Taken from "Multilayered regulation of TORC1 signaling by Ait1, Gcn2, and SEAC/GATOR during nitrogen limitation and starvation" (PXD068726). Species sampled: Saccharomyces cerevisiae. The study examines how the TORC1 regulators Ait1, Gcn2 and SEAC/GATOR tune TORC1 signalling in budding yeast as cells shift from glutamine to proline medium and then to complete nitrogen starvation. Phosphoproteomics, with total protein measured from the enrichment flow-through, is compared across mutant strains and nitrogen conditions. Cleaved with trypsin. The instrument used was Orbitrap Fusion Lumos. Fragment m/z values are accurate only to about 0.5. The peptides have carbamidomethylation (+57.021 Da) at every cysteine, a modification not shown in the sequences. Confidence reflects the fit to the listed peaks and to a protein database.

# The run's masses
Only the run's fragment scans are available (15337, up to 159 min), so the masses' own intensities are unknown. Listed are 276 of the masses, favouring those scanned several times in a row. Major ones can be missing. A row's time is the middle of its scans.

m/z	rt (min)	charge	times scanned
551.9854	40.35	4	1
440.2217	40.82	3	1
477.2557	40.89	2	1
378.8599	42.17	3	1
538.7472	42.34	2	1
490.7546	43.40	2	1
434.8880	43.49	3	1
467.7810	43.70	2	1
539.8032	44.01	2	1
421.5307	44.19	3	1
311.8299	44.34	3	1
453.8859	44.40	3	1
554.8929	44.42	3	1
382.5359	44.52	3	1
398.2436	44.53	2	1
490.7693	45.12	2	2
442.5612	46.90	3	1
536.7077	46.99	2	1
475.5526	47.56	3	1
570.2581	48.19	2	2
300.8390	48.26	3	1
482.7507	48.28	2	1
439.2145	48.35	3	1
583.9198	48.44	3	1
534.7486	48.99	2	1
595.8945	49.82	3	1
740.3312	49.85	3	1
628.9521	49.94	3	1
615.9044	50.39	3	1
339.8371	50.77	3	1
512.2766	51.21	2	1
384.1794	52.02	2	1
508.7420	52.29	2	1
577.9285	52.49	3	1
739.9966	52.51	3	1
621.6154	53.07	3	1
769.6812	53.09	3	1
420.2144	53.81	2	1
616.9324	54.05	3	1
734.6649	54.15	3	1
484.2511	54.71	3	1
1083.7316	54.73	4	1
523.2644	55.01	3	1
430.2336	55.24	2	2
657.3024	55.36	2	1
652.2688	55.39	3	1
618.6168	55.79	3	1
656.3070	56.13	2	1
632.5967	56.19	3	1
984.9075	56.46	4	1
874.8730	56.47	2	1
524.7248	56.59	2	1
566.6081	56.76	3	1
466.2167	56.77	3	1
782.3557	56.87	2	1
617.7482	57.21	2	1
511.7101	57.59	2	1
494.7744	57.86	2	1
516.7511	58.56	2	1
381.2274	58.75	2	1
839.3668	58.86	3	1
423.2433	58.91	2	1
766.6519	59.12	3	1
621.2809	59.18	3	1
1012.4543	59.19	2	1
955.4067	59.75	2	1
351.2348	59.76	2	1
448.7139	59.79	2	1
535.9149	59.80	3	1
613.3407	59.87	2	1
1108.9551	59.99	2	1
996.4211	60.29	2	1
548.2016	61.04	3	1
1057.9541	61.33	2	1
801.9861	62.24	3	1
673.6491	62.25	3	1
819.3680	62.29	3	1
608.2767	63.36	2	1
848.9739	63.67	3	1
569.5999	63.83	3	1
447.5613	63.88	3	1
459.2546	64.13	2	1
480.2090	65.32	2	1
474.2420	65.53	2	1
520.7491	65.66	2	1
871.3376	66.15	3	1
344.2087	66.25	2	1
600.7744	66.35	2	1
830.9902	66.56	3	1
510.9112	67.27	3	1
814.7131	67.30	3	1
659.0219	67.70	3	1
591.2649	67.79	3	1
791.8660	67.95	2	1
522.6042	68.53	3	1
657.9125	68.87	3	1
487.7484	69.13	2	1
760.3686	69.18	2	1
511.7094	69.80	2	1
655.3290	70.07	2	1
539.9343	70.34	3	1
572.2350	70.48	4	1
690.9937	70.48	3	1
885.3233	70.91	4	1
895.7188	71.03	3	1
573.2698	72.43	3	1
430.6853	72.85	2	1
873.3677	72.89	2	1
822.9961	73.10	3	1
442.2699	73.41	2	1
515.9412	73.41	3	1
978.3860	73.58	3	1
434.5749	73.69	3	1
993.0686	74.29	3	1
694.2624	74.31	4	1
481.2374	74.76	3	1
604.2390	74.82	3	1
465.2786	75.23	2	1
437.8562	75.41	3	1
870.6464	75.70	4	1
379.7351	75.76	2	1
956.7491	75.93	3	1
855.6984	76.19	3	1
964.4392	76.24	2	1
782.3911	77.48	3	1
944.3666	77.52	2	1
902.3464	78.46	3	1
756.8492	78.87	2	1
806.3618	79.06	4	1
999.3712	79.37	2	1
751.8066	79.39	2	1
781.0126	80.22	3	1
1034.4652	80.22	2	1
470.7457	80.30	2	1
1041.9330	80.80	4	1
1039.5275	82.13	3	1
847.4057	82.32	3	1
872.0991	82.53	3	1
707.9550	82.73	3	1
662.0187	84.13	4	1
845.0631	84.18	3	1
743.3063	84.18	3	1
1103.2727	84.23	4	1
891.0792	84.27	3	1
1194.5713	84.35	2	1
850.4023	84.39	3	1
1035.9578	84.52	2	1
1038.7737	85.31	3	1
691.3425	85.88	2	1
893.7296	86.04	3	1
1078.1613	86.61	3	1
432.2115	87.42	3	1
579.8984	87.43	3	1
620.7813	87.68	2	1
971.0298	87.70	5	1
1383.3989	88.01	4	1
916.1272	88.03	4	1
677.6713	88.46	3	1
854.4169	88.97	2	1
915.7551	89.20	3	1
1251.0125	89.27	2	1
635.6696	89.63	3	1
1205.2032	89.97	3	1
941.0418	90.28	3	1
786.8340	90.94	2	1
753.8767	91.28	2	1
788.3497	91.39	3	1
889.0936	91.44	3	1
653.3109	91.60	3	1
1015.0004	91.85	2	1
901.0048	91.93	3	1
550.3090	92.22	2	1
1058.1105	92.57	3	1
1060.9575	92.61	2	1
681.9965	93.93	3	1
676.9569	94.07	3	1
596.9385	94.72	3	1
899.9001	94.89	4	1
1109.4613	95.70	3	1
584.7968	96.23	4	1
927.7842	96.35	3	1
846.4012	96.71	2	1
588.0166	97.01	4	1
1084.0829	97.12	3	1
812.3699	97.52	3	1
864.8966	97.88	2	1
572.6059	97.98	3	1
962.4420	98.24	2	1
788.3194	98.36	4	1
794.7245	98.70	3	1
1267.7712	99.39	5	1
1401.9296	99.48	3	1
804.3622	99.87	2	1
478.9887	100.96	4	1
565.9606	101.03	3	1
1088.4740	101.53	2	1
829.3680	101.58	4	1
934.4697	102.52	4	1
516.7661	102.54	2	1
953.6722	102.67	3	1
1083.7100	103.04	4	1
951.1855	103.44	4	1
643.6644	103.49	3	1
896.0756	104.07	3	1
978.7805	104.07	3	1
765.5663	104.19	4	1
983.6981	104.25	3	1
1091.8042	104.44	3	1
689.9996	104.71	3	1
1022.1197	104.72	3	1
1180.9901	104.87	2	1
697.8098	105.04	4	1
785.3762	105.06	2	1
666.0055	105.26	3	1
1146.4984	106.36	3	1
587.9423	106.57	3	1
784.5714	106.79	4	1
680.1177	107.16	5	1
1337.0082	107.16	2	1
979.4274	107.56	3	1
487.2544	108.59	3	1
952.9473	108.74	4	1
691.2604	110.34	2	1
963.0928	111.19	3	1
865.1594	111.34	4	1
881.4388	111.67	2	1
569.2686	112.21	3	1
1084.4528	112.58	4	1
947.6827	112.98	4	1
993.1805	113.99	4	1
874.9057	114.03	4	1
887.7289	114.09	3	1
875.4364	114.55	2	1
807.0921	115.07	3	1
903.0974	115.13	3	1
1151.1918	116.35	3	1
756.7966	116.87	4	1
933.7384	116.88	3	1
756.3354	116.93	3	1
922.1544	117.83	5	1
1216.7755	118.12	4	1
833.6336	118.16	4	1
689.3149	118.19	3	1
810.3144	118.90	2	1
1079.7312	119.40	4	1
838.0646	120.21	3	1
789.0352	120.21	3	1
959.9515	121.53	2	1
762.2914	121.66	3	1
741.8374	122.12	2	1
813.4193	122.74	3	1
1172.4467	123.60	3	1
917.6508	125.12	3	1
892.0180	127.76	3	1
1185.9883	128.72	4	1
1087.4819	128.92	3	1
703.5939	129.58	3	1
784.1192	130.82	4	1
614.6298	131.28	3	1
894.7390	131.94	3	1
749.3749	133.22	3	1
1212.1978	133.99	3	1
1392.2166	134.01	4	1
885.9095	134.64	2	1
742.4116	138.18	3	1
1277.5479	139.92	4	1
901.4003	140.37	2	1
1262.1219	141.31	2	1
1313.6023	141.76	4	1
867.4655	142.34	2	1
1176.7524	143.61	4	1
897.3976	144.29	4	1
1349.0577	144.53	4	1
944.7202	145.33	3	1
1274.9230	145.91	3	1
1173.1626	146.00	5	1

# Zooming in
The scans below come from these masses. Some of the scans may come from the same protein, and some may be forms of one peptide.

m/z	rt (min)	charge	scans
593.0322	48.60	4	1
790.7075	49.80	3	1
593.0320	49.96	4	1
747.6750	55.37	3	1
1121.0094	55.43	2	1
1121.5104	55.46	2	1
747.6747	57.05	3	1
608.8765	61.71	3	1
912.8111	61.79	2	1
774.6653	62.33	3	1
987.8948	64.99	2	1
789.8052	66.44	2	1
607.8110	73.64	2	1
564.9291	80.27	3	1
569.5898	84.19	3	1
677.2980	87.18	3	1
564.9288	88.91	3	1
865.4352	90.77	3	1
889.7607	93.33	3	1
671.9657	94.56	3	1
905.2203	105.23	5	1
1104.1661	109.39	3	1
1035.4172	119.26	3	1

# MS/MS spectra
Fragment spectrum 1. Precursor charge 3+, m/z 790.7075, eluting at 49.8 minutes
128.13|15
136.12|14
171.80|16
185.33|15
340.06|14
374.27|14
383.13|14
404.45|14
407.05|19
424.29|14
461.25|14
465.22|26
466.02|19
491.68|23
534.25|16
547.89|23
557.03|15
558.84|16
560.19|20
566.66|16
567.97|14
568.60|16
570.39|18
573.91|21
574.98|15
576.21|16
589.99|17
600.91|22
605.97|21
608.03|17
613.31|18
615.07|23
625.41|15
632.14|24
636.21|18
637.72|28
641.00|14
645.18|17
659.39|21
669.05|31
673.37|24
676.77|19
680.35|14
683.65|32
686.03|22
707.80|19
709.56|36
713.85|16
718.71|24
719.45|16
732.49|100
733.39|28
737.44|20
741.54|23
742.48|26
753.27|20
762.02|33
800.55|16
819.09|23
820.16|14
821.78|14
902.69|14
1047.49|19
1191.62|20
Identified fragments: 732.49 -> b24+++, 709.56 -> b15-H2O++, 683.65 -> b22-H2O+++, 718.71 -> b15++, 819.09 -> y9 or b17++, 547.89 -> y6
Sequences that fit:
  KRPTSPSISGS(ph)GSGGNSPSSSAGAR at M+1 [0.20]
  KRPTSPSISGSGS(ph)GGNSPSSSAGAR at M+1 [0.15]
  KRPTS(ph)PSISGSGSGGNSPSSSAGAR at M+1 [0.15]
  KRPTSPSIS(ph)GSGSGGNSPSSSAGAR at M+1 [0.10]
  something unlisted [0.40]
The site of the modification is ambiguous.
From: Serine/threonine-protein kinase PTK2/STK2 (PTK2, P47116), if the peptide is right

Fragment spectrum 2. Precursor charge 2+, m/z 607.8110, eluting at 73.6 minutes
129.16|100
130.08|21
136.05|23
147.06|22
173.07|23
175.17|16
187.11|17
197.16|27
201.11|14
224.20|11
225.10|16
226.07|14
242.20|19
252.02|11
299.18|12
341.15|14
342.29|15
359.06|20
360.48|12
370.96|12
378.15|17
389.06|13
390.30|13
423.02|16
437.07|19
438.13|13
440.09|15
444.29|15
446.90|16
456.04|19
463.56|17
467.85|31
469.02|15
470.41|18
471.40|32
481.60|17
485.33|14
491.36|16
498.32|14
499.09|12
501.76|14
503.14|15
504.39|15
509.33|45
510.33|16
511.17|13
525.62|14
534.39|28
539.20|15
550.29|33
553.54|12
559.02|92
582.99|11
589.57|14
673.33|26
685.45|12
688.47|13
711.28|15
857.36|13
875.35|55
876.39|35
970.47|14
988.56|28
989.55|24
Identified fragments: 129.16 -> y1-H2O, 559.02 -> parent-H3PO4++, 875.35 -> y9-H3PO4, 876.39 -> y9-H3PO4 isotope, 988.56 -> y10-H3PO4, 673.33 -> y7-H3PO4, 147.06 -> y1, 242.20 -> b2, 378.15 -> y4, 491.36 -> y5 or b9++, 225.10 -> b2-NH3, 444.29 -> b4, 539.20 -> b5-H2O, 970.47 -> b10-H3PO4, 224.20 -> b2-H2O
Sequences that fit:
  KLSDLS(ph)LSGSK [0.70]
  KLSDLSLSGS(ph)K [0.15]
  KLSDLSLS(ph)GSK [0.05]
The site of the modification is ambiguous.
From: Bud emergence protein 1 (BEM1, P29366)

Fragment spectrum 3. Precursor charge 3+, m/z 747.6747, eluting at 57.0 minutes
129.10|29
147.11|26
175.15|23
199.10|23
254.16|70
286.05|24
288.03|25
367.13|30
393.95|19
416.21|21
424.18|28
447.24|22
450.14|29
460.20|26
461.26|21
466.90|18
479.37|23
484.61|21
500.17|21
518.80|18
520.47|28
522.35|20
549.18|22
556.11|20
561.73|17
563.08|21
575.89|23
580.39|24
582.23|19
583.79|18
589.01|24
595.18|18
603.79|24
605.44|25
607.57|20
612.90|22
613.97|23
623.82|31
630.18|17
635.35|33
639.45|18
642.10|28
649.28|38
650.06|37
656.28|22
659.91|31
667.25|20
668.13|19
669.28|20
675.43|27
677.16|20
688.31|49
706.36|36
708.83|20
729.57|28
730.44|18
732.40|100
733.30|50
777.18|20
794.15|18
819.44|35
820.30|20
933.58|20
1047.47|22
Identified fragments: 732.40 -> y8, 254.16 -> b2, 733.30 -> y8 isotope, 688.31 -> b6-H2O, 706.36 -> b6, 819.44 -> y9 or b7, 635.35 -> y7, 129.10 -> a1, 424.18 -> b4-H3PO4, 175.15 -> y1, 1047.47 -> y12, 461.26 -> y5, 522.35 -> b4, 933.58 -> y10
Sequences that fit:
  RPTS(ph)PSISGSGSGGNSPSSSAGAR [0.75]
  RPT(ph)SPSISGSGSGGNSPSSSAGAR [0.15]
The site of the modification is ambiguous.
From: Serine/threonine-protein kinase PTK2/STK2 (PTK2, P47116)

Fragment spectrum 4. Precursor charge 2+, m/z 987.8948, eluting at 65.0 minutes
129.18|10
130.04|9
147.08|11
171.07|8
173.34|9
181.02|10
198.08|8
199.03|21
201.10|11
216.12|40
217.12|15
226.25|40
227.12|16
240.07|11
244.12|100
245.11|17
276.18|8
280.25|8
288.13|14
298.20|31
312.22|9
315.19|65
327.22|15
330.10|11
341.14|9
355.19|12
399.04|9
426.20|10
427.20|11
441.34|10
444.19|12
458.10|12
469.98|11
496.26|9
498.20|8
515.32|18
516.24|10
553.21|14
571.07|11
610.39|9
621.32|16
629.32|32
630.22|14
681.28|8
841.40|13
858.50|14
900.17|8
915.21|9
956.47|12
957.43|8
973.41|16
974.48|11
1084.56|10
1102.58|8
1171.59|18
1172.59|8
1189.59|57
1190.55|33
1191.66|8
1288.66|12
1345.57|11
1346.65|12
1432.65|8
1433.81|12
Identified fragments: 244.12 -> b2, 315.19 -> b3, 1189.59 -> y11-H3PO4, 216.12 -> a2, 226.25 -> b2-H2O, 1190.55 -> y11-H3PO4 isotope, 629.32 -> y6-H3PO4, 298.20 -> b3-NH3, 515.32 -> y5-H3PO4, 973.41 -> y9-H3PO4, 858.50 -> y8-H3PO4, 630.22 -> y6-H3PO4 isotope, 444.19 -> b4, 458.10 -> y4-H3PO4, 1288.66 -> y12-H3PO4, 956.47 -> y8, 427.20 -> b4-NH3, 1345.57 -> y13-H3PO4, 147.08 -> y1, 974.48 -> y9-H3PO4 isotope, 571.07 -> b6-NH3, 129.18 -> y1-H2O, 426.20 -> b4-H2O, 1432.65 -> y14-H3PO4, 276.18 -> y2, 1102.58 -> y10-H3PO4, 957.43 -> y8 isotope
Sequences that fit:
  NEAESGVSEDNDNGS(ph)LEK at M+1 [0.99]
From: Peroxisomal membrane protein PEX30 (PEX30, Q06169)

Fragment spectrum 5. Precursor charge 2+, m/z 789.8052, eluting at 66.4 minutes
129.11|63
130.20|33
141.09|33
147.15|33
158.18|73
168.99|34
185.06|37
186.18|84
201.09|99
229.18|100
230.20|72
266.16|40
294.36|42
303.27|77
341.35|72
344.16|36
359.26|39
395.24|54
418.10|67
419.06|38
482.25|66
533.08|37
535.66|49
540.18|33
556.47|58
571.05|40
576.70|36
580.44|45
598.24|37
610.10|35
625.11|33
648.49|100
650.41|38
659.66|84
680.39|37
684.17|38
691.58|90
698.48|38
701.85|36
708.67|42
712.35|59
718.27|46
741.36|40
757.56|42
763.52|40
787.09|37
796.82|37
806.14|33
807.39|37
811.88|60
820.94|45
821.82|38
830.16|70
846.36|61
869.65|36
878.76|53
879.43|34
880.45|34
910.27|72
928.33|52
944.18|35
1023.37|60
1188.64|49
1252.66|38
Identified fragments: 229.18 -> b2, 201.09 -> a2, 482.25 -> y4, 129.11 -> y1-H2O, 1023.37 -> y9-H3PO4, 712.35 -> y6, 395.24 -> y3, 294.36 -> y2, 1252.66 -> y11-H3PO4, 344.16 -> b3, 147.15 -> y1
Sequences that fit:
  VEDNLS(ph)EDDSTM(ox)K [0.98]
From: Serine/threonine-protein kinase PTK2/STK2 (PTK2, P47116)

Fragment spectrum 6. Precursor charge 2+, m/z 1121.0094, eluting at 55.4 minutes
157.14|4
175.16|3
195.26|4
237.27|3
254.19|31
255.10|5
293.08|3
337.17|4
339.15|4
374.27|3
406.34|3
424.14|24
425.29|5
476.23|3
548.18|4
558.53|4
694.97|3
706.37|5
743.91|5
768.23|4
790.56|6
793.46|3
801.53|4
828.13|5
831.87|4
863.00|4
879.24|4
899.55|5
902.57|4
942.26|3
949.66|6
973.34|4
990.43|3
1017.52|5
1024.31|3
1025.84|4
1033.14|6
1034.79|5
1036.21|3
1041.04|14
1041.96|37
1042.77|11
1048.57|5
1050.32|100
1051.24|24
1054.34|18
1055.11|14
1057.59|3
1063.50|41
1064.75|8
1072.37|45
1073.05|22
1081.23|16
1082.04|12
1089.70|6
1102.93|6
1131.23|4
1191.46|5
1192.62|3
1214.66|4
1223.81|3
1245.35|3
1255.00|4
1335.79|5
Identified fragments: 1050.32 -> b10, 1072.37 -> parent-H3PO4++, 254.19 -> b2, 1051.24 -> b10 isotope, 424.14 -> b4-H3PO4, 949.66 -> b22-H3PO4++, 1089.70 -> b11-H2O, 706.37 -> b6, 1335.79 -> y16, 425.29 -> b4-H3PO4 isotope, 1191.46 -> y14, 337.17 -> b3-H2O, 157.14 -> y1-H2O, 548.18 -> y6, 175.16 -> y1, 374.27 -> y4, 1192.62 -> y14 isotope, 990.43 -> y11, 237.27 -> b2-NH3
Sequences that fit:
  RPTS(ph)PSISGSGSGGNSPSSSAGAR [0.55]
  RPT(ph)SPSISGSGSGGNSPSSSAGAR [0.20]
  RPTSPS(ph)ISGSGSGGNSPSSSAGAR [0.05]
  something unlisted [0.20]
The site of the modification is ambiguous.
From: Serine/threonine-protein kinase PTK2/STK2 (PTK2, P47116)

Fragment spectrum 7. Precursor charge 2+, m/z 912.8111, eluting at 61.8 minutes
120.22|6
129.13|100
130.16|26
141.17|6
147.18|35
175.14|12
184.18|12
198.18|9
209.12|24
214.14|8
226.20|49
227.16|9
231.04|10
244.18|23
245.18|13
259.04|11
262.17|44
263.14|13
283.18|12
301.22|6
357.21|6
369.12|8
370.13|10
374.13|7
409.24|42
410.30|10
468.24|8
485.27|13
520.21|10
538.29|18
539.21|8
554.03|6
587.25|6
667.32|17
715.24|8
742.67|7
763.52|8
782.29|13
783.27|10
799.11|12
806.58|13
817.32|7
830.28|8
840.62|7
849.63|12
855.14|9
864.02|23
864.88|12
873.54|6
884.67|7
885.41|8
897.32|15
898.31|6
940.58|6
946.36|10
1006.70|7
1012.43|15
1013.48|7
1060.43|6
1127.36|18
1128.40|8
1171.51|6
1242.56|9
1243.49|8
Identified fragments: 129.13 -> y1-H2O, 226.20 -> b2-H2O, 262.17 -> y2, 409.24 -> y3, 147.18 -> y1, 864.02 -> parent-H3PO4++, 244.18 -> b2, 1127.36 -> y9, 538.29 -> y4, 667.32 -> y5, 1012.43 -> y8, 897.32 -> y7, 806.58 -> y14-H3PO4++, 485.27 -> b5-H3PO4, 283.18 -> b3-H2O, 520.21 -> y4-H2O, 370.13 -> b4-H3PO4, 410.30 -> y3 isotope, 1242.56 -> y10, 1243.49 -> y10 isotope, 1128.40 -> y9 isotope, 539.21 -> y4 isotope, 830.28 -> b8-H3PO4, 468.24 -> b4, 715.24 -> b7-H3PO4, 1013.48 -> y8 isotope, 1060.43 -> b10-H3PO4, 898.31 -> y7 isotope, 120.22 -> immonium F, 301.22 -> b3
Sequences that fit:
  DKGS(ph)DDDDDDEEFDK [0.99]
From: Ribosome quality control complex subunit 1 (RQC1, Q05468)

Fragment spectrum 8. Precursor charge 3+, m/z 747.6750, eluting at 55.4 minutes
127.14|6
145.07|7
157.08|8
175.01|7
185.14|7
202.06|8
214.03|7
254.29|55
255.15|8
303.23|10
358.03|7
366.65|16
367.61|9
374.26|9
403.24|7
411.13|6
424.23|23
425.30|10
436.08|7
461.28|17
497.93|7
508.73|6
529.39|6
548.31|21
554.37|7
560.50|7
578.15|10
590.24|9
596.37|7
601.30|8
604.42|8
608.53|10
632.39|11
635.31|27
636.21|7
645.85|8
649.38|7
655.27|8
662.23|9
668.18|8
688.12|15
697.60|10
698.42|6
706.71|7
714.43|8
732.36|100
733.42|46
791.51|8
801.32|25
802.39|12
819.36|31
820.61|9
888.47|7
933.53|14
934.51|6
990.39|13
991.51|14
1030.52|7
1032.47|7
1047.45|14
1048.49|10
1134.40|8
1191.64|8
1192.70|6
Identified fragments: 732.36 -> y8, 254.29 -> b2, 733.42 -> y8 isotope, 819.36 -> b7 or y9, 635.31 -> y7, 801.32 -> b7-H2O or y9-H2O, 424.23 -> b4-H3PO4, 548.31 -> y6, 461.28 -> y5, 366.65 -> y8++, 1047.45 -> y12, 933.53 -> y10, 990.39 -> y11, 1048.49 -> y12 isotope, 303.23 -> y3, 374.26 -> y4, 601.30 -> b5-H2O, 645.85 -> b14-H2O++, 1134.40 -> y13, 157.08 -> y1-H2O, 1191.64 -> y14, 655.27 -> b14++, 714.43 -> y8-H2O, 668.18 -> y16++, 1032.47 -> b10-H2O, 1030.52 -> y12-NH3, 888.47 -> b8-H2O, 596.37 -> y14++, 175.01 -> y1, 636.21 -> y7 isotope, 554.37 -> b11++, 1192.70 -> y14 isotope
Sequences that fit:
  RPTS(ph)PSISGSGSGGNSPSSSAGAR [0.75]
  RPT(ph)SPSISGSGSGGNSPSSSAGAR [0.20]
The site of the modification is ambiguous.
From: Serine/threonine-protein kinase PTK2/STK2 (PTK2, P47116)

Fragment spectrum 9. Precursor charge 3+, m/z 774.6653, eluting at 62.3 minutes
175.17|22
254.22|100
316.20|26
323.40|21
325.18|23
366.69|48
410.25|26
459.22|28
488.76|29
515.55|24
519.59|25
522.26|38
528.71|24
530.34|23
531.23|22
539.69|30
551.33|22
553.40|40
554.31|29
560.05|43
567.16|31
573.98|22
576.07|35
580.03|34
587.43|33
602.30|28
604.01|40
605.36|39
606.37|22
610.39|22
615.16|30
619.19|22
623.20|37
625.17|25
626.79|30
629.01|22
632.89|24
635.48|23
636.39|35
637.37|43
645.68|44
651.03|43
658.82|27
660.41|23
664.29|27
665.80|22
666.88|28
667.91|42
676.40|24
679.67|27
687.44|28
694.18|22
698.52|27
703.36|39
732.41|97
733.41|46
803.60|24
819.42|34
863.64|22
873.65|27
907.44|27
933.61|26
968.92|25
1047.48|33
Identified fragments: 254.22 -> b2, 732.41 -> y8, 366.69 -> y8++, 733.41 -> y8 isotope, 522.26 -> b4, 819.42 -> y9, 1047.48 -> y12, 602.30 -> b5-NH3, 410.25 -> y9++, 933.61 -> y10, 530.34 -> y6-H2O, 635.48 -> y7, 619.19 -> b5, 629.01 -> b12-H2O++, 175.17 -> y1
Sequences that fit:
  RPTS(ph)PS(ph)ISGSGSGGNSPSSSAGAR at M+1 [0.20]
  RPTS(ph)PSISGSGS(ph)GGNSPSSSAGAR at M+1 [0.15]
  RPTS(ph)PSIS(ph)GSGSGGNSPSSSAGAR at M+1 [0.10]
  RPT(ph)S(ph)PSISGSGSGGNSPSSSAGAR at M+1 [0.05]
  something unlisted [0.50]
The site of the modification is ambiguous.
From: Serine/threonine-protein kinase PTK2/STK2 (PTK2, P47116), if the peptide is right

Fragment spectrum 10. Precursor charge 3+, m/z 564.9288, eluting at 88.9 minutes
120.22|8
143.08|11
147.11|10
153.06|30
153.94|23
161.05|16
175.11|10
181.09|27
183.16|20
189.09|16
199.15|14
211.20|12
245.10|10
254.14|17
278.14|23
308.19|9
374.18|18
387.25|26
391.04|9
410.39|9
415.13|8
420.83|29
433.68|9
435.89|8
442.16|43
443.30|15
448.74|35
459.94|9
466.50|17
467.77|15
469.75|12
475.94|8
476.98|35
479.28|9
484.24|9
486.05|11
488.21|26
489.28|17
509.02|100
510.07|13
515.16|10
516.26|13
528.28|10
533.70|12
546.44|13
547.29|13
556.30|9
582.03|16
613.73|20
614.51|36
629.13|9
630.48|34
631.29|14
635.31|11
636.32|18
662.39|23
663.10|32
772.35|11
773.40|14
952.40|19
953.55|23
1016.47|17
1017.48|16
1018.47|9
Identified fragments: 509.02 -> y8++, 442.16 -> y11+++, 488.21 -> y4, 662.39 -> y11++, 613.73 -> y10++, 374.18 -> y3, 1016.47 -> y8, 161.05 -> a2, 189.09 -> b2, 772.35 -> y6, 635.31 -> y5, 175.11 -> y1, 120.22 -> immonium F
Sequences that fit:
  TST(ph)PPLPM(ox)HFNAQR [0.90]
From: cAMP-dependent protein kinase regulatory subunit (BCY1, P07278)

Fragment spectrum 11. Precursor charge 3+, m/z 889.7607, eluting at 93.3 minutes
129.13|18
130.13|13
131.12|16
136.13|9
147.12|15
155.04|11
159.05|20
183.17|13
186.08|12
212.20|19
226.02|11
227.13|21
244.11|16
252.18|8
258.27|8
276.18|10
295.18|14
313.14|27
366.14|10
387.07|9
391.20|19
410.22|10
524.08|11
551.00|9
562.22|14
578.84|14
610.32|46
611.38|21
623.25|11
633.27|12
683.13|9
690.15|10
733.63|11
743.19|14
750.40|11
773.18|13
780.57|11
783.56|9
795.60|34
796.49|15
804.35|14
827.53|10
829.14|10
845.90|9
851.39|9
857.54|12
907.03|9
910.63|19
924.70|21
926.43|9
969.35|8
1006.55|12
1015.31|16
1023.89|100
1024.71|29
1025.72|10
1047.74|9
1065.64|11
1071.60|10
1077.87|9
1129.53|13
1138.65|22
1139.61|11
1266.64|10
Identified fragments: 1023.89 -> y18++ or y9, 610.32 -> y5, 795.60 -> y7, 313.14 -> b4-H3PO4, 1138.65 -> y10, 924.70 -> y8, 227.13 -> y2-NH3, 611.38 -> y5 isotope, 159.05 -> b2, 212.20 -> b3-H2O, 910.63 -> y16++, 129.13 -> y1-H2O, 131.12 -> a2, 244.11 -> y2, 147.12 -> y1, 796.49 -> y7 isotope, 743.19 -> y13++, 578.84 -> b12-H3PO4++, 1129.53 -> y20++, 1006.55 -> y9-NH3, 857.54 -> parent-H3PO4+++, 750.40 -> b8-H3PO4, 1139.61 -> y10 isotope, 829.14 -> y15++, 1266.64 -> y11, 410.22 -> b5-H3PO4, 136.13 -> immonium Y, 1077.87 -> b20++
Sequences that fit:
  SAAT(ph)PNPEYGDAFQDVEGKPLRPK [0.95]
From: Transcriptional modulator WTM2 (WTM2, Q12206)

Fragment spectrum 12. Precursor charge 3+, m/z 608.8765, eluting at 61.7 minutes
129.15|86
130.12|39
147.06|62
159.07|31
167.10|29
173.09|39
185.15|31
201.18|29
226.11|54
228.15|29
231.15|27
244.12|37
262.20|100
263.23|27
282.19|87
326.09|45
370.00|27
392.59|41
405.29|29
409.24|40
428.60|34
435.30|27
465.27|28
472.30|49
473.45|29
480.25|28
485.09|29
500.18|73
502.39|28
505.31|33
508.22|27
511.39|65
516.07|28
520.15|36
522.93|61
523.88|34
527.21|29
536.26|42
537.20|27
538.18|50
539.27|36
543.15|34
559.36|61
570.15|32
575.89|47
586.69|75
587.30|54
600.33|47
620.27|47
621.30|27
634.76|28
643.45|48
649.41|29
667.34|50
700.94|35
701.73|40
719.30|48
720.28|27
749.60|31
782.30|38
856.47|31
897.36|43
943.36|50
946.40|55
Same neutral mass as scan 7, at another charge and at about the same time. Recurring here: that scan's b2, y1, y2, y3, y4, y5 and y7.
Identified fragments: 262.20 -> y2, 129.15 -> y1-H2O, 147.06 -> y1, 667.34 -> y5, 538.18 -> y4, 600.33 -> b6-H3PO4, 897.36 -> y7, 409.24 -> y3, 782.30 -> y6, 244.12 -> b2, 649.41 -> y5-H2O, 485.09 -> b5-H3PO4
Sequences that fit:
  DKGS(ph)DDDDDDEEFDK [0.99]
From: Ribosome quality control complex subunit 1 (RQC1, Q05468)

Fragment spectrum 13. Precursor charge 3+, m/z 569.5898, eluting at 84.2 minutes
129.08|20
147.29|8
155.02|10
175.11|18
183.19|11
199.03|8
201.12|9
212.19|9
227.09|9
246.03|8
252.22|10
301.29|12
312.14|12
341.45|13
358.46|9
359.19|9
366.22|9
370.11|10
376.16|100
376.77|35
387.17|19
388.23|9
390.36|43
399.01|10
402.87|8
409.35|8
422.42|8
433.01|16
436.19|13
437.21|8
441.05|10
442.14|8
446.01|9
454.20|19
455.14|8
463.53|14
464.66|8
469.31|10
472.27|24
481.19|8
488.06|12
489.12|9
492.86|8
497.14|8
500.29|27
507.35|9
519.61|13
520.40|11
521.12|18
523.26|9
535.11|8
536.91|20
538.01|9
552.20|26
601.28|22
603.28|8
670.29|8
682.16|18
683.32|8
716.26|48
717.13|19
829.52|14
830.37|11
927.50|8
Identified fragments: 716.26 -> y5, 390.36 -> b7-H3PO4++, 500.29 -> b4, 472.27 -> a4, 601.28 -> y4, 129.08 -> a1, 536.91 -> parent-H3PO4+++, 387.17 -> b3, 717.13 -> y5 isotope, 175.11 -> y1, 829.52 -> y6, 301.29 -> y4++, 312.14 -> y2, 370.11 -> b3-NH3
Sequences that fit:
  RDDILS(ph)PIDCEHR at M+1 [0.99]
From: tRNA threonylcarbamoyladenosine dehydratase 1 (TCD1, P38756)

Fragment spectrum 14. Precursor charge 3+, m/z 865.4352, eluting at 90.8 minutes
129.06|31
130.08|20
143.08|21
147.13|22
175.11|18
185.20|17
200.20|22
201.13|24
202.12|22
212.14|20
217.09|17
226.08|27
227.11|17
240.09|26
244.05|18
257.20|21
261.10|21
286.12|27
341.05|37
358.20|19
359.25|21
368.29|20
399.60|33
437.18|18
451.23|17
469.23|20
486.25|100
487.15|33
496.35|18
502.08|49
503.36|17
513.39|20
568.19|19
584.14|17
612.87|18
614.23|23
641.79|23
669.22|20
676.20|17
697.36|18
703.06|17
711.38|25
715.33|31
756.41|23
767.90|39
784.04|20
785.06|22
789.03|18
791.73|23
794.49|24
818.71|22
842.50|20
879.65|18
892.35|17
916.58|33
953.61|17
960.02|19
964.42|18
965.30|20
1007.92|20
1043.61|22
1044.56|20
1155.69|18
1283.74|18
Identified fragments: 486.25 -> y4, 487.15 -> y4 isotope, 129.06 -> y1-H2O, 715.33 -> y6, 614.23 -> y5, 1043.61 -> y9, 147.13 -> y1, 261.10 -> y2, 469.23 -> y4-NH3, 358.20 -> y6++, 964.42 -> y17++, 697.36 -> y6-H2O, 892.35 -> b9-NH3 or y15++
Sequences that fit:
  AS(ph)NISLGSVEQQQQQSITKPQNK at M+1 [0.55]
  ASNIS(ph)LGSVEQQQQQSITKPQNK at M+1 [0.30]
The site of the modification is ambiguous.
From: Bud emergence protein 1 (BEM1, P29366)

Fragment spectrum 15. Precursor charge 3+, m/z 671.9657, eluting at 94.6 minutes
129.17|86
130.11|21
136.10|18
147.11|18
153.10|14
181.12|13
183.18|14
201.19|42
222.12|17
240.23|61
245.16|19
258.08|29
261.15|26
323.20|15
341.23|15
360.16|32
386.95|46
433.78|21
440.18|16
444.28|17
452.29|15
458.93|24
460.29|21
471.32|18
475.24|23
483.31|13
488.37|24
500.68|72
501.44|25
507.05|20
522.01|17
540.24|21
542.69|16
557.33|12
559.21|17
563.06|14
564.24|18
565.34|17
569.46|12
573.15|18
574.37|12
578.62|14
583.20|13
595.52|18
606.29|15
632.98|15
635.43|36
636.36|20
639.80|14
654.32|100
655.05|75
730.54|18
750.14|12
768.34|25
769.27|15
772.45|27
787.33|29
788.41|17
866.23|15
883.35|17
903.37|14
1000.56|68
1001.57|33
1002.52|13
Against scan 10, this peptide measures about 321.11 Da heavier. Shared peaks include scan 10's y4, y5 and y6.
Identified fragments: 654.32 -> y11++, 500.68 -> y8++, 1000.56 -> y8, 240.23 -> b2-H2O, 386.95 -> y6++, 635.43 -> y5, 1001.57 -> y8 isotope, 787.33 -> b6-NH3, 772.45 -> y6, 488.37 -> y4, 458.93 -> b8-H3PO4++, 471.32 -> y4-NH3, 883.35 -> b7-H2O, 341.23 -> b3-H3PO4, 452.29 -> y7++, 903.37 -> y7, 557.33 -> y9++
Sequences that fit:
  EKT(ph)ST(ph)PPLPMHFNAQR [0.60]
  EKTS(ph)T(ph)PPLPMHFNAQR [0.30]
  EKT(ph)S(ph)TPPLPMHFNAQR [0.05]
The site of the modification is ambiguous.
From: cAMP-dependent protein kinase regulatory subunit (BCY1, P07278)

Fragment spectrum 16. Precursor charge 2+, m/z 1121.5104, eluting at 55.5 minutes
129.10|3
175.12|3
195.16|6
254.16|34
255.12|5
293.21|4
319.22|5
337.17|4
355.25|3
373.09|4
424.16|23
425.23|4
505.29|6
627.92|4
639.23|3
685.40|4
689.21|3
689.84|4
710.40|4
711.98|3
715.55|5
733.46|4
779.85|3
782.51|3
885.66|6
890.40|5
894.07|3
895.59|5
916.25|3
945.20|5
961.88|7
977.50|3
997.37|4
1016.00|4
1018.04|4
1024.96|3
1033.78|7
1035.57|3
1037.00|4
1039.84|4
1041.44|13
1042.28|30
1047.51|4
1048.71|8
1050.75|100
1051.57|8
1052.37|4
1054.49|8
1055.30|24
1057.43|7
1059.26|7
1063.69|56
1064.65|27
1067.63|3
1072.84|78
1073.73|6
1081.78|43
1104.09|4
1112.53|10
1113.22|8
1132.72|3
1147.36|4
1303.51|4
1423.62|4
Identified fragments: 1050.75 -> b10, 254.16 -> b2, 424.16 -> b4-H3PO4, 1051.57 -> b10 isotope, 885.66 -> b20-H3PO4++, 505.29 -> b4-NH3, 425.23 -> b4-H3PO4 isotope, 1047.51 -> y12, 337.17 -> b3-H2O, 175.12 -> y1, 355.25 -> b3, 689.21 -> b6-NH3, 129.10 -> a1
Sequences that fit:
  RPTS(ph)PSISGSGSGGNSPSSSAGAR at M+1 [0.65]
  RPTSPS(ph)ISGSGSGGNSPSSSAGAR at M+1 [0.05]
  RPTSPSISGS(ph)GSGGNSPSSSAGAR at M+1 [0.05]
  something unlisted [0.25]
The site of the modification is ambiguous.
From: Serine/threonine-protein kinase PTK2/STK2 (PTK2, P47116), if the peptide is right

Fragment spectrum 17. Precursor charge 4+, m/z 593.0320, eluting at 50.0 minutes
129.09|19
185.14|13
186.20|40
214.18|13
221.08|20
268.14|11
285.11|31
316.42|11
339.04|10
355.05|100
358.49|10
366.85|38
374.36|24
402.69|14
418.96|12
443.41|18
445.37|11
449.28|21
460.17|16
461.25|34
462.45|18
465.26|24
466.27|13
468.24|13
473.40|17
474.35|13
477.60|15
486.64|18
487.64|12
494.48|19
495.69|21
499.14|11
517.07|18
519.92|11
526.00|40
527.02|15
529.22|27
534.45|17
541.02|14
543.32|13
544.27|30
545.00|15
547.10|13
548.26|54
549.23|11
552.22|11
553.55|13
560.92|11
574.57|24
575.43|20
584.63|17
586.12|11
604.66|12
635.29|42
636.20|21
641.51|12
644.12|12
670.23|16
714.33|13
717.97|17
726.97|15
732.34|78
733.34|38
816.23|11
Identified fragments: 732.34 -> y8, 548.26 -> y6, 635.29 -> y7, 366.85 -> y8++, 733.34 -> y8 isotope, 461.25 -> y5, 285.11 -> b2 or y3-H2O, 374.36 -> b6++ or y4, 465.26 -> b4-H2O, 636.20 -> y7 isotope, 714.33 -> y8-H2O, 641.51 -> b14-H3PO4++, 549.23 -> y6 isotope, 268.14 -> b2-NH3
Sequences that fit:
  KRPTS(ph)PSISGSGSGGNSPSSSAGAR [0.45]
  KRPTSPS(ph)ISGSGSGGNSPSSSAGAR [0.10]
  KRPTSPSISGS(ph)GSGGNSPSSSAGAR [0.10]
  KRPTSPSISGSGS(ph)GGNSPSSSAGAR [0.10]
  something unlisted [0.25]
The site of the modification is ambiguous.
From: Serine/threonine-protein kinase PTK2/STK2 (PTK2, P47116), if the peptide is right

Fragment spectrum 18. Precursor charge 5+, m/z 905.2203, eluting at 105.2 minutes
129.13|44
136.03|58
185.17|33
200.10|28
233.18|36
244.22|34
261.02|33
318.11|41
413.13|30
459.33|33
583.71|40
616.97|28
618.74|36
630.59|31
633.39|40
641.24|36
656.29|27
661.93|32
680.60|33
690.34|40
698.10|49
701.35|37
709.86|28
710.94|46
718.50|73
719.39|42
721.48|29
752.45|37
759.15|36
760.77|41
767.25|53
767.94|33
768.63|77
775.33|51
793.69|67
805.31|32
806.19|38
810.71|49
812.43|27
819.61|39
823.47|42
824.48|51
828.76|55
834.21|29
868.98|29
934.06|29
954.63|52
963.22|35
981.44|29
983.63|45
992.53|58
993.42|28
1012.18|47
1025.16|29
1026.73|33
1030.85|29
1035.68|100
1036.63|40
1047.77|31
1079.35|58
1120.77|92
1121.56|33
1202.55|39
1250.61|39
Identified fragments: 1120.77 -> y21++, 718.50 -> b13-H3PO4++, 136.03 -> immonium Y, 1079.35 -> b9, 129.13 -> y1-H2O, 690.34 -> y6, 1250.61 -> y23++, 1202.55 -> y22++, 261.02 -> y2 or a3, 805.31 -> y7, 834.21 -> b8-H3PO4 or y23+++, 981.44 -> b9-H3PO4, 656.29 -> y12++
Sequences that fit:
  SNSMAS(ph)HHFPNENIVYNPYGISPNHARPDTAFADTLNTNK [0.35]
  SNS(ph)MASHHFPNENIVYNPYGISPNHARPDTAFADTLNTNK [0.30]
  S(ph)NSMASHHFPNENIVYNPYGISPNHARPDTAFADTLNTNK [0.25]
The site of the modification is ambiguous.
From: Serine/threonine-protein kinase PTK2/STK2 (PTK2, P47116)

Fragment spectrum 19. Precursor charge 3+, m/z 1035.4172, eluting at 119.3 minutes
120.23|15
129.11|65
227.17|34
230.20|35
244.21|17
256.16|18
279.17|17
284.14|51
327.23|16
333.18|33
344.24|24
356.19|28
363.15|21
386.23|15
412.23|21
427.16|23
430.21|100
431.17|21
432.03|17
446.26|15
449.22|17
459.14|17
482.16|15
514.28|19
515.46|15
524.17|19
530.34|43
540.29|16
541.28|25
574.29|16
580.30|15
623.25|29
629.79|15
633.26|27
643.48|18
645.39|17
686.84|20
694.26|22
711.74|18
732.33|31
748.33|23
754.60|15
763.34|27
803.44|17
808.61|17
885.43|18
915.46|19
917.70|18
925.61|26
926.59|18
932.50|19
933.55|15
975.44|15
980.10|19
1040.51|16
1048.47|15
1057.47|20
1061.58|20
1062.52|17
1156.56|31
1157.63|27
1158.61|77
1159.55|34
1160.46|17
Identified fragments: 430.21 -> y3, 1158.61 -> y10, 129.11 -> y1-H2O, 230.20 -> b2, 1159.55 -> y10 isotope, 333.18 -> y2, 732.33 -> y6, 763.34 -> y13++, 541.28 -> y4-NH3, 344.24 -> b3, 412.23 -> y3-H2O, 431.17 -> y3 isotope, 1061.58 -> y9, 915.46 -> y8-NH3, 932.50 -> y8, 645.39 -> y5, 803.44 -> y7, 459.14 -> b4, 1062.52 -> y9 isotope, 540.29 -> y4-H2O, 574.29 -> b5, 120.23 -> immonium F, 386.23 -> b7-H3PO4++
Sequences that fit:
  TKNDDT(ph)NEEGFFTAS(ph)EPEEASSQPWK [0.50]
  TKNDDTNEEGFFT(ph)AS(ph)EPEEASSQPWK [0.25]
  TKNDDT(ph)NEEGFFT(ph)ASEPEEASSQPWK [0.20]
The site of the modification is ambiguous.
From: Ribosome quality control complex subunit 1 (RQC1, Q05468)

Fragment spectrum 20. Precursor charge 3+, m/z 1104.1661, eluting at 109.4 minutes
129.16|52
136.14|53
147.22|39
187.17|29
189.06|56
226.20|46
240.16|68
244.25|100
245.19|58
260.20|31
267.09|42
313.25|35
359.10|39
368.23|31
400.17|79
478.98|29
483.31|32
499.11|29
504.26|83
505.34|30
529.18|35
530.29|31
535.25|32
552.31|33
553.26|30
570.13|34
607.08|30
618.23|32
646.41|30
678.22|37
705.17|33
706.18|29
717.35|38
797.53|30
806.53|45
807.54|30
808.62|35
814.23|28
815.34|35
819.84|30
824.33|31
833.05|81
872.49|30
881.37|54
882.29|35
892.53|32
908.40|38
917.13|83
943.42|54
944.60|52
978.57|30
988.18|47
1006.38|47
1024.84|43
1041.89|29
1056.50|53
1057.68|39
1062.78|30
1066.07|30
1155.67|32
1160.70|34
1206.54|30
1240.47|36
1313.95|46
Identified fragments: 504.26 -> y4, 917.13 -> y16++, 833.05 -> y14++, 189.06 -> b2, 943.42 -> y8, 881.37 -> y15++, 1056.50 -> y9, 806.53 -> y7, 147.22 -> y1, 359.10 -> b4-H2O, 1057.68 -> y9 isotope, 892.53 -> b16++, 1155.67 -> y10, 618.23 -> y5, 260.20 -> y2, 807.54 -> y7 isotope, 872.49 -> y15-H2O++, 505.34 -> y4 isotope
Sequences that fit:
  STSTNDFSENS(ph)LDAPHDQEVIHTSNPFLK [0.40]
  STSTNDFS(ph)ENSLDAPHDQEVIHTSNPFLK [0.30]
  STST(ph)NDFSENSLDAPHDQEVIHTSNPFLK [0.20]
  STS(ph)TNDFSENSLDAPHDQEVIHTSNPFLK [0.05]
The site of the modification is ambiguous.
From: Serine/threonine-protein kinase PTK2/STK2 (PTK2, P47116)

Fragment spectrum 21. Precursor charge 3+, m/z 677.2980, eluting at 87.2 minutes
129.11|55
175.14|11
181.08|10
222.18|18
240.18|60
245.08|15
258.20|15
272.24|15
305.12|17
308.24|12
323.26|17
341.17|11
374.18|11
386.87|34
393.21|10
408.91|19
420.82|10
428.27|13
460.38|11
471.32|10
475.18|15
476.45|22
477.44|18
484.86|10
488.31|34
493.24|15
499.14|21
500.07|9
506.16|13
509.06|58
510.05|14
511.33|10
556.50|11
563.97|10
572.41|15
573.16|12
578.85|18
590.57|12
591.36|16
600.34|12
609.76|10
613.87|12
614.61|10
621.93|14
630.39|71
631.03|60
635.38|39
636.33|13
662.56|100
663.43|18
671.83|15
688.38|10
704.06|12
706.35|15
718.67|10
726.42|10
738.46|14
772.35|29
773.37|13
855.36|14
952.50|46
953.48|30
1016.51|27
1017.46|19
Relative to scan 10, this peptide measures about 337.11 Da heavier. The peaks in common include scan 10's y3, y4, y5, y6, y8, y8++, y10++ and y11++.
Identified fragments: 662.56 -> y11++, 240.18 -> b2-H2O, 509.06 -> y8++, 635.38 -> y5, 488.31 -> y4, 386.87 -> y6++, 772.35 -> y6, 1016.51 -> y8, 1017.46 -> y8 isotope, 305.12 -> b5-H3PO4++, 258.20 -> b2, 706.35 -> b6-H3PO4, 773.37 -> y6 isotope, 636.33 -> y5 isotope, 428.27 -> b4-H3PO4, 704.06 -> y12-H3PO4++, 613.87 -> y10++, 175.14 -> y1, 341.17 -> b3-H2O, 374.18 -> y3, 556.50 -> b9++, 471.32 -> y4-NH3
Sequences that fit:
  EKTS(ph)T(ph)PPLPM(ox)HFNAQR [0.50]
  EKT(ph)ST(ph)PPLPM(ox)HFNAQR [0.45]
The site of the modification is ambiguous.
From: cAMP-dependent protein kinase regulatory subunit (BCY1, P07278)

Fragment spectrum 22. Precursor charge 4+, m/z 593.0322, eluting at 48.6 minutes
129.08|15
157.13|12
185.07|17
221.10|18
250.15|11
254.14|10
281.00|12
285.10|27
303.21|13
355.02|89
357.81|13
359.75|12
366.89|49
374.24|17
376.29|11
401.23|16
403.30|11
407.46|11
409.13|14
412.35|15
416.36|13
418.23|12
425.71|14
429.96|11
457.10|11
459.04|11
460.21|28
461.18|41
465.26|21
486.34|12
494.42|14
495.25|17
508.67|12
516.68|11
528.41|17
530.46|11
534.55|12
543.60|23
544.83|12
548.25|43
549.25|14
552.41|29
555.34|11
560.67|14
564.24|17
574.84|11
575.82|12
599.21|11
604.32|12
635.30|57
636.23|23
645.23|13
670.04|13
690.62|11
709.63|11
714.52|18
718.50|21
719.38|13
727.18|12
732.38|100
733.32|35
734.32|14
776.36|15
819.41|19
Identified fragments: 732.38 -> y8, 635.30 -> y7, 366.89 -> y8++, 548.25 -> y6, 461.18 -> y5, 733.32 -> y8 isotope, 285.10 -> b2 or y3-H2O, 636.23 -> y7 isotope, 465.26 -> b4-H2O, 819.41 -> y9, 374.24 -> y4, 549.25 -> y6 isotope, 670.04 -> b15-H3PO4++, 303.21 -> y3, 157.13 -> y1-H2O
Sequences that fit:
  KRPTS(ph)PSISGSGSGGNSPSSSAGAR [0.40]
  KRPTSPSISGSGSGGNS(ph)PSSSAGAR [0.25]
  KRPT(ph)SPSISGSGSGGNSPSSSAGAR [0.05]
  KRPTSPS(ph)ISGSGSGGNSPSSSAGAR [0.05]
  something unlisted [0.25]
The site of the modification is ambiguous.
From: Serine/threonine-protein kinase PTK2/STK2 (PTK2, P47116), if the peptide is right

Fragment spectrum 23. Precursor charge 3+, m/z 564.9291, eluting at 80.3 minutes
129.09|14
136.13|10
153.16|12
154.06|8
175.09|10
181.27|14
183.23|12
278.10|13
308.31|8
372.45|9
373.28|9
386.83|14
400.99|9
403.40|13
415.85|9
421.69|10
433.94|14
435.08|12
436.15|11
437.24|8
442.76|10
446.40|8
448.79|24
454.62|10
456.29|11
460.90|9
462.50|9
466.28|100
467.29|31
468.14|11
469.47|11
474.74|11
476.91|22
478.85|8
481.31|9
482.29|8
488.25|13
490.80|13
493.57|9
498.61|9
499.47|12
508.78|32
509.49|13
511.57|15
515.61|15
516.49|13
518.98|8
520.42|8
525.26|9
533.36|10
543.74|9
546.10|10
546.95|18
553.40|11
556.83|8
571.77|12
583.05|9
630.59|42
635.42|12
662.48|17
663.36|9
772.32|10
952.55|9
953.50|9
Same precursor as scan 10, but 9 min earlier. The peaks in common include that scan's y1, y4, y5, y6, y8++ and y11++.
Identified fragments: 466.28 -> b5-H3PO4, 508.78 -> y8++, 662.48 -> y11++, 488.25 -> y4, 635.42 -> y5, 175.09 -> y1, 772.32 -> y6
Sequences that fit:
  TST(ph)PPLPM(ox)HFNAQR [0.60]
  T(ph)STPPLPM(ox)HFNAQR [0.20]
  TS(ph)TPPLPM(ox)HFNAQR [0.20]
The site of the modification is ambiguous.
From: cAMP-dependent protein kinase regulatory subunit (BCY1, P07278)

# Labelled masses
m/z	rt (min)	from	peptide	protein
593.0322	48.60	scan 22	KRPTS(ph)PSISGSGSGGNSPSSSAGAR (only a guess)	PTK2, if the peptide is right
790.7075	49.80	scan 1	KRPTSPSISGS(ph)GSGGNSPSSSAGAR at M+1 (only a guess)	PTK2, if the peptide is right
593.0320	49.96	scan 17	KRPTS(ph)PSISGSGSGGNSPSSSAGAR (only a guess)	PTK2, if the peptide is right
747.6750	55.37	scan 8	RPTS(ph)PSISGSGSGGNSPSSSAGAR (site uncertain)	PTK2
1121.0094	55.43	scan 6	RPTS(ph)PSISGSGSGGNSPSSSAGAR (site uncertain)	PTK2
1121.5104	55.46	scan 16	RPTS(ph)PSISGSGSGGNSPSSSAGAR at M+1 (uncertain)	PTK2, if the peptide is right
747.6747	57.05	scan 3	RPTS(ph)PSISGSGSGGNSPSSSAGAR (site uncertain)	PTK2
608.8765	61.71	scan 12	DKGS(ph)DDDDDDEEFDK	RQC1
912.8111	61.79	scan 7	DKGS(ph)DDDDDDEEFDK	RQC1
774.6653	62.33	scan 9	RPTS(ph)PS(ph)ISGSGSGGNSPSSSAGAR at M+1 (only a guess)	PTK2, if the peptide is right
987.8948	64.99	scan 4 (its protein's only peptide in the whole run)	NEAESGVSEDNDNGS(ph)LEK at M+1	PEX30 (rests on one peptide)
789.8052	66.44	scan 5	VEDNLS(ph)EDDSTM(ox)K	PTK2
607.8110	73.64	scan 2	KLSDLS(ph)LSGSK (site uncertain)	BEM1
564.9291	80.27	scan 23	TST(ph)PPLPM(ox)HFNAQR (site uncertain)	BCY1
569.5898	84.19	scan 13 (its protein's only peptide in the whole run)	RDDILS(ph)PIDCEHR at M+1	TCD1 (rests on one peptide)
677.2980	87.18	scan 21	EKTS(ph)T(ph)PPLPM(ox)HFNAQR (site uncertain)	BCY1
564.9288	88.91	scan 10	TST(ph)PPLPM(ox)HFNAQR	BCY1
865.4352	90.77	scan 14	AS(ph)NISLGSVEQQQQQSITKPQNK at M+1 (site uncertain)	BEM1
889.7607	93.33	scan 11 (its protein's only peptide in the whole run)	SAAT(ph)PNPEYGDAFQDVEGKPLRPK	WTM2 (rests on one peptide)
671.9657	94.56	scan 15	EKT(ph)ST(ph)PPLPMHFNAQR (site uncertain)	BCY1
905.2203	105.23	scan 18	SNSMAS(ph)HHFPNENIVYNPYGISPNHARPDTAFADTLNTNK (site uncertain)	PTK2
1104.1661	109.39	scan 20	STSTNDFSENS(ph)LDAPHDQEVIHTSNPFLK (site uncertain)	PTK2
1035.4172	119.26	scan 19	TKNDDT(ph)NEEGFFTAS(ph)EPEEASSQPWK (site uncertain)	RQC1

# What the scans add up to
- Scans 2 and 14: 2 peptides of Bud emergence protein 1 (BEM1, P29366). These scans cover residues 251-273 and 456-466 of its 551 residues.
- Scans 3, 5, 6, 8, 18 and 20: 4 peptides of Serine/threonine-protein kinase PTK2/STK2 (PTK2, P47116). These scans cover residues 54-77, 169-208, 585-613 and 706-718 of its 818 residues. Scans 1, 9, 16, 17 and 22 may belong here too.
- Scans 7, 12 and 19: 2 peptides of Ribosome quality control complex subunit 1 (RQC1, Q05468). These scans cover residues 116-130 and 146-171 of its 723 residues.
- Scans 10, 15, 21 and 23: 2 peptides of cAMP-dependent protein kinase regulatory subunit (BCY1, P07278). These scans cover residues 127-142 of its 416 residues.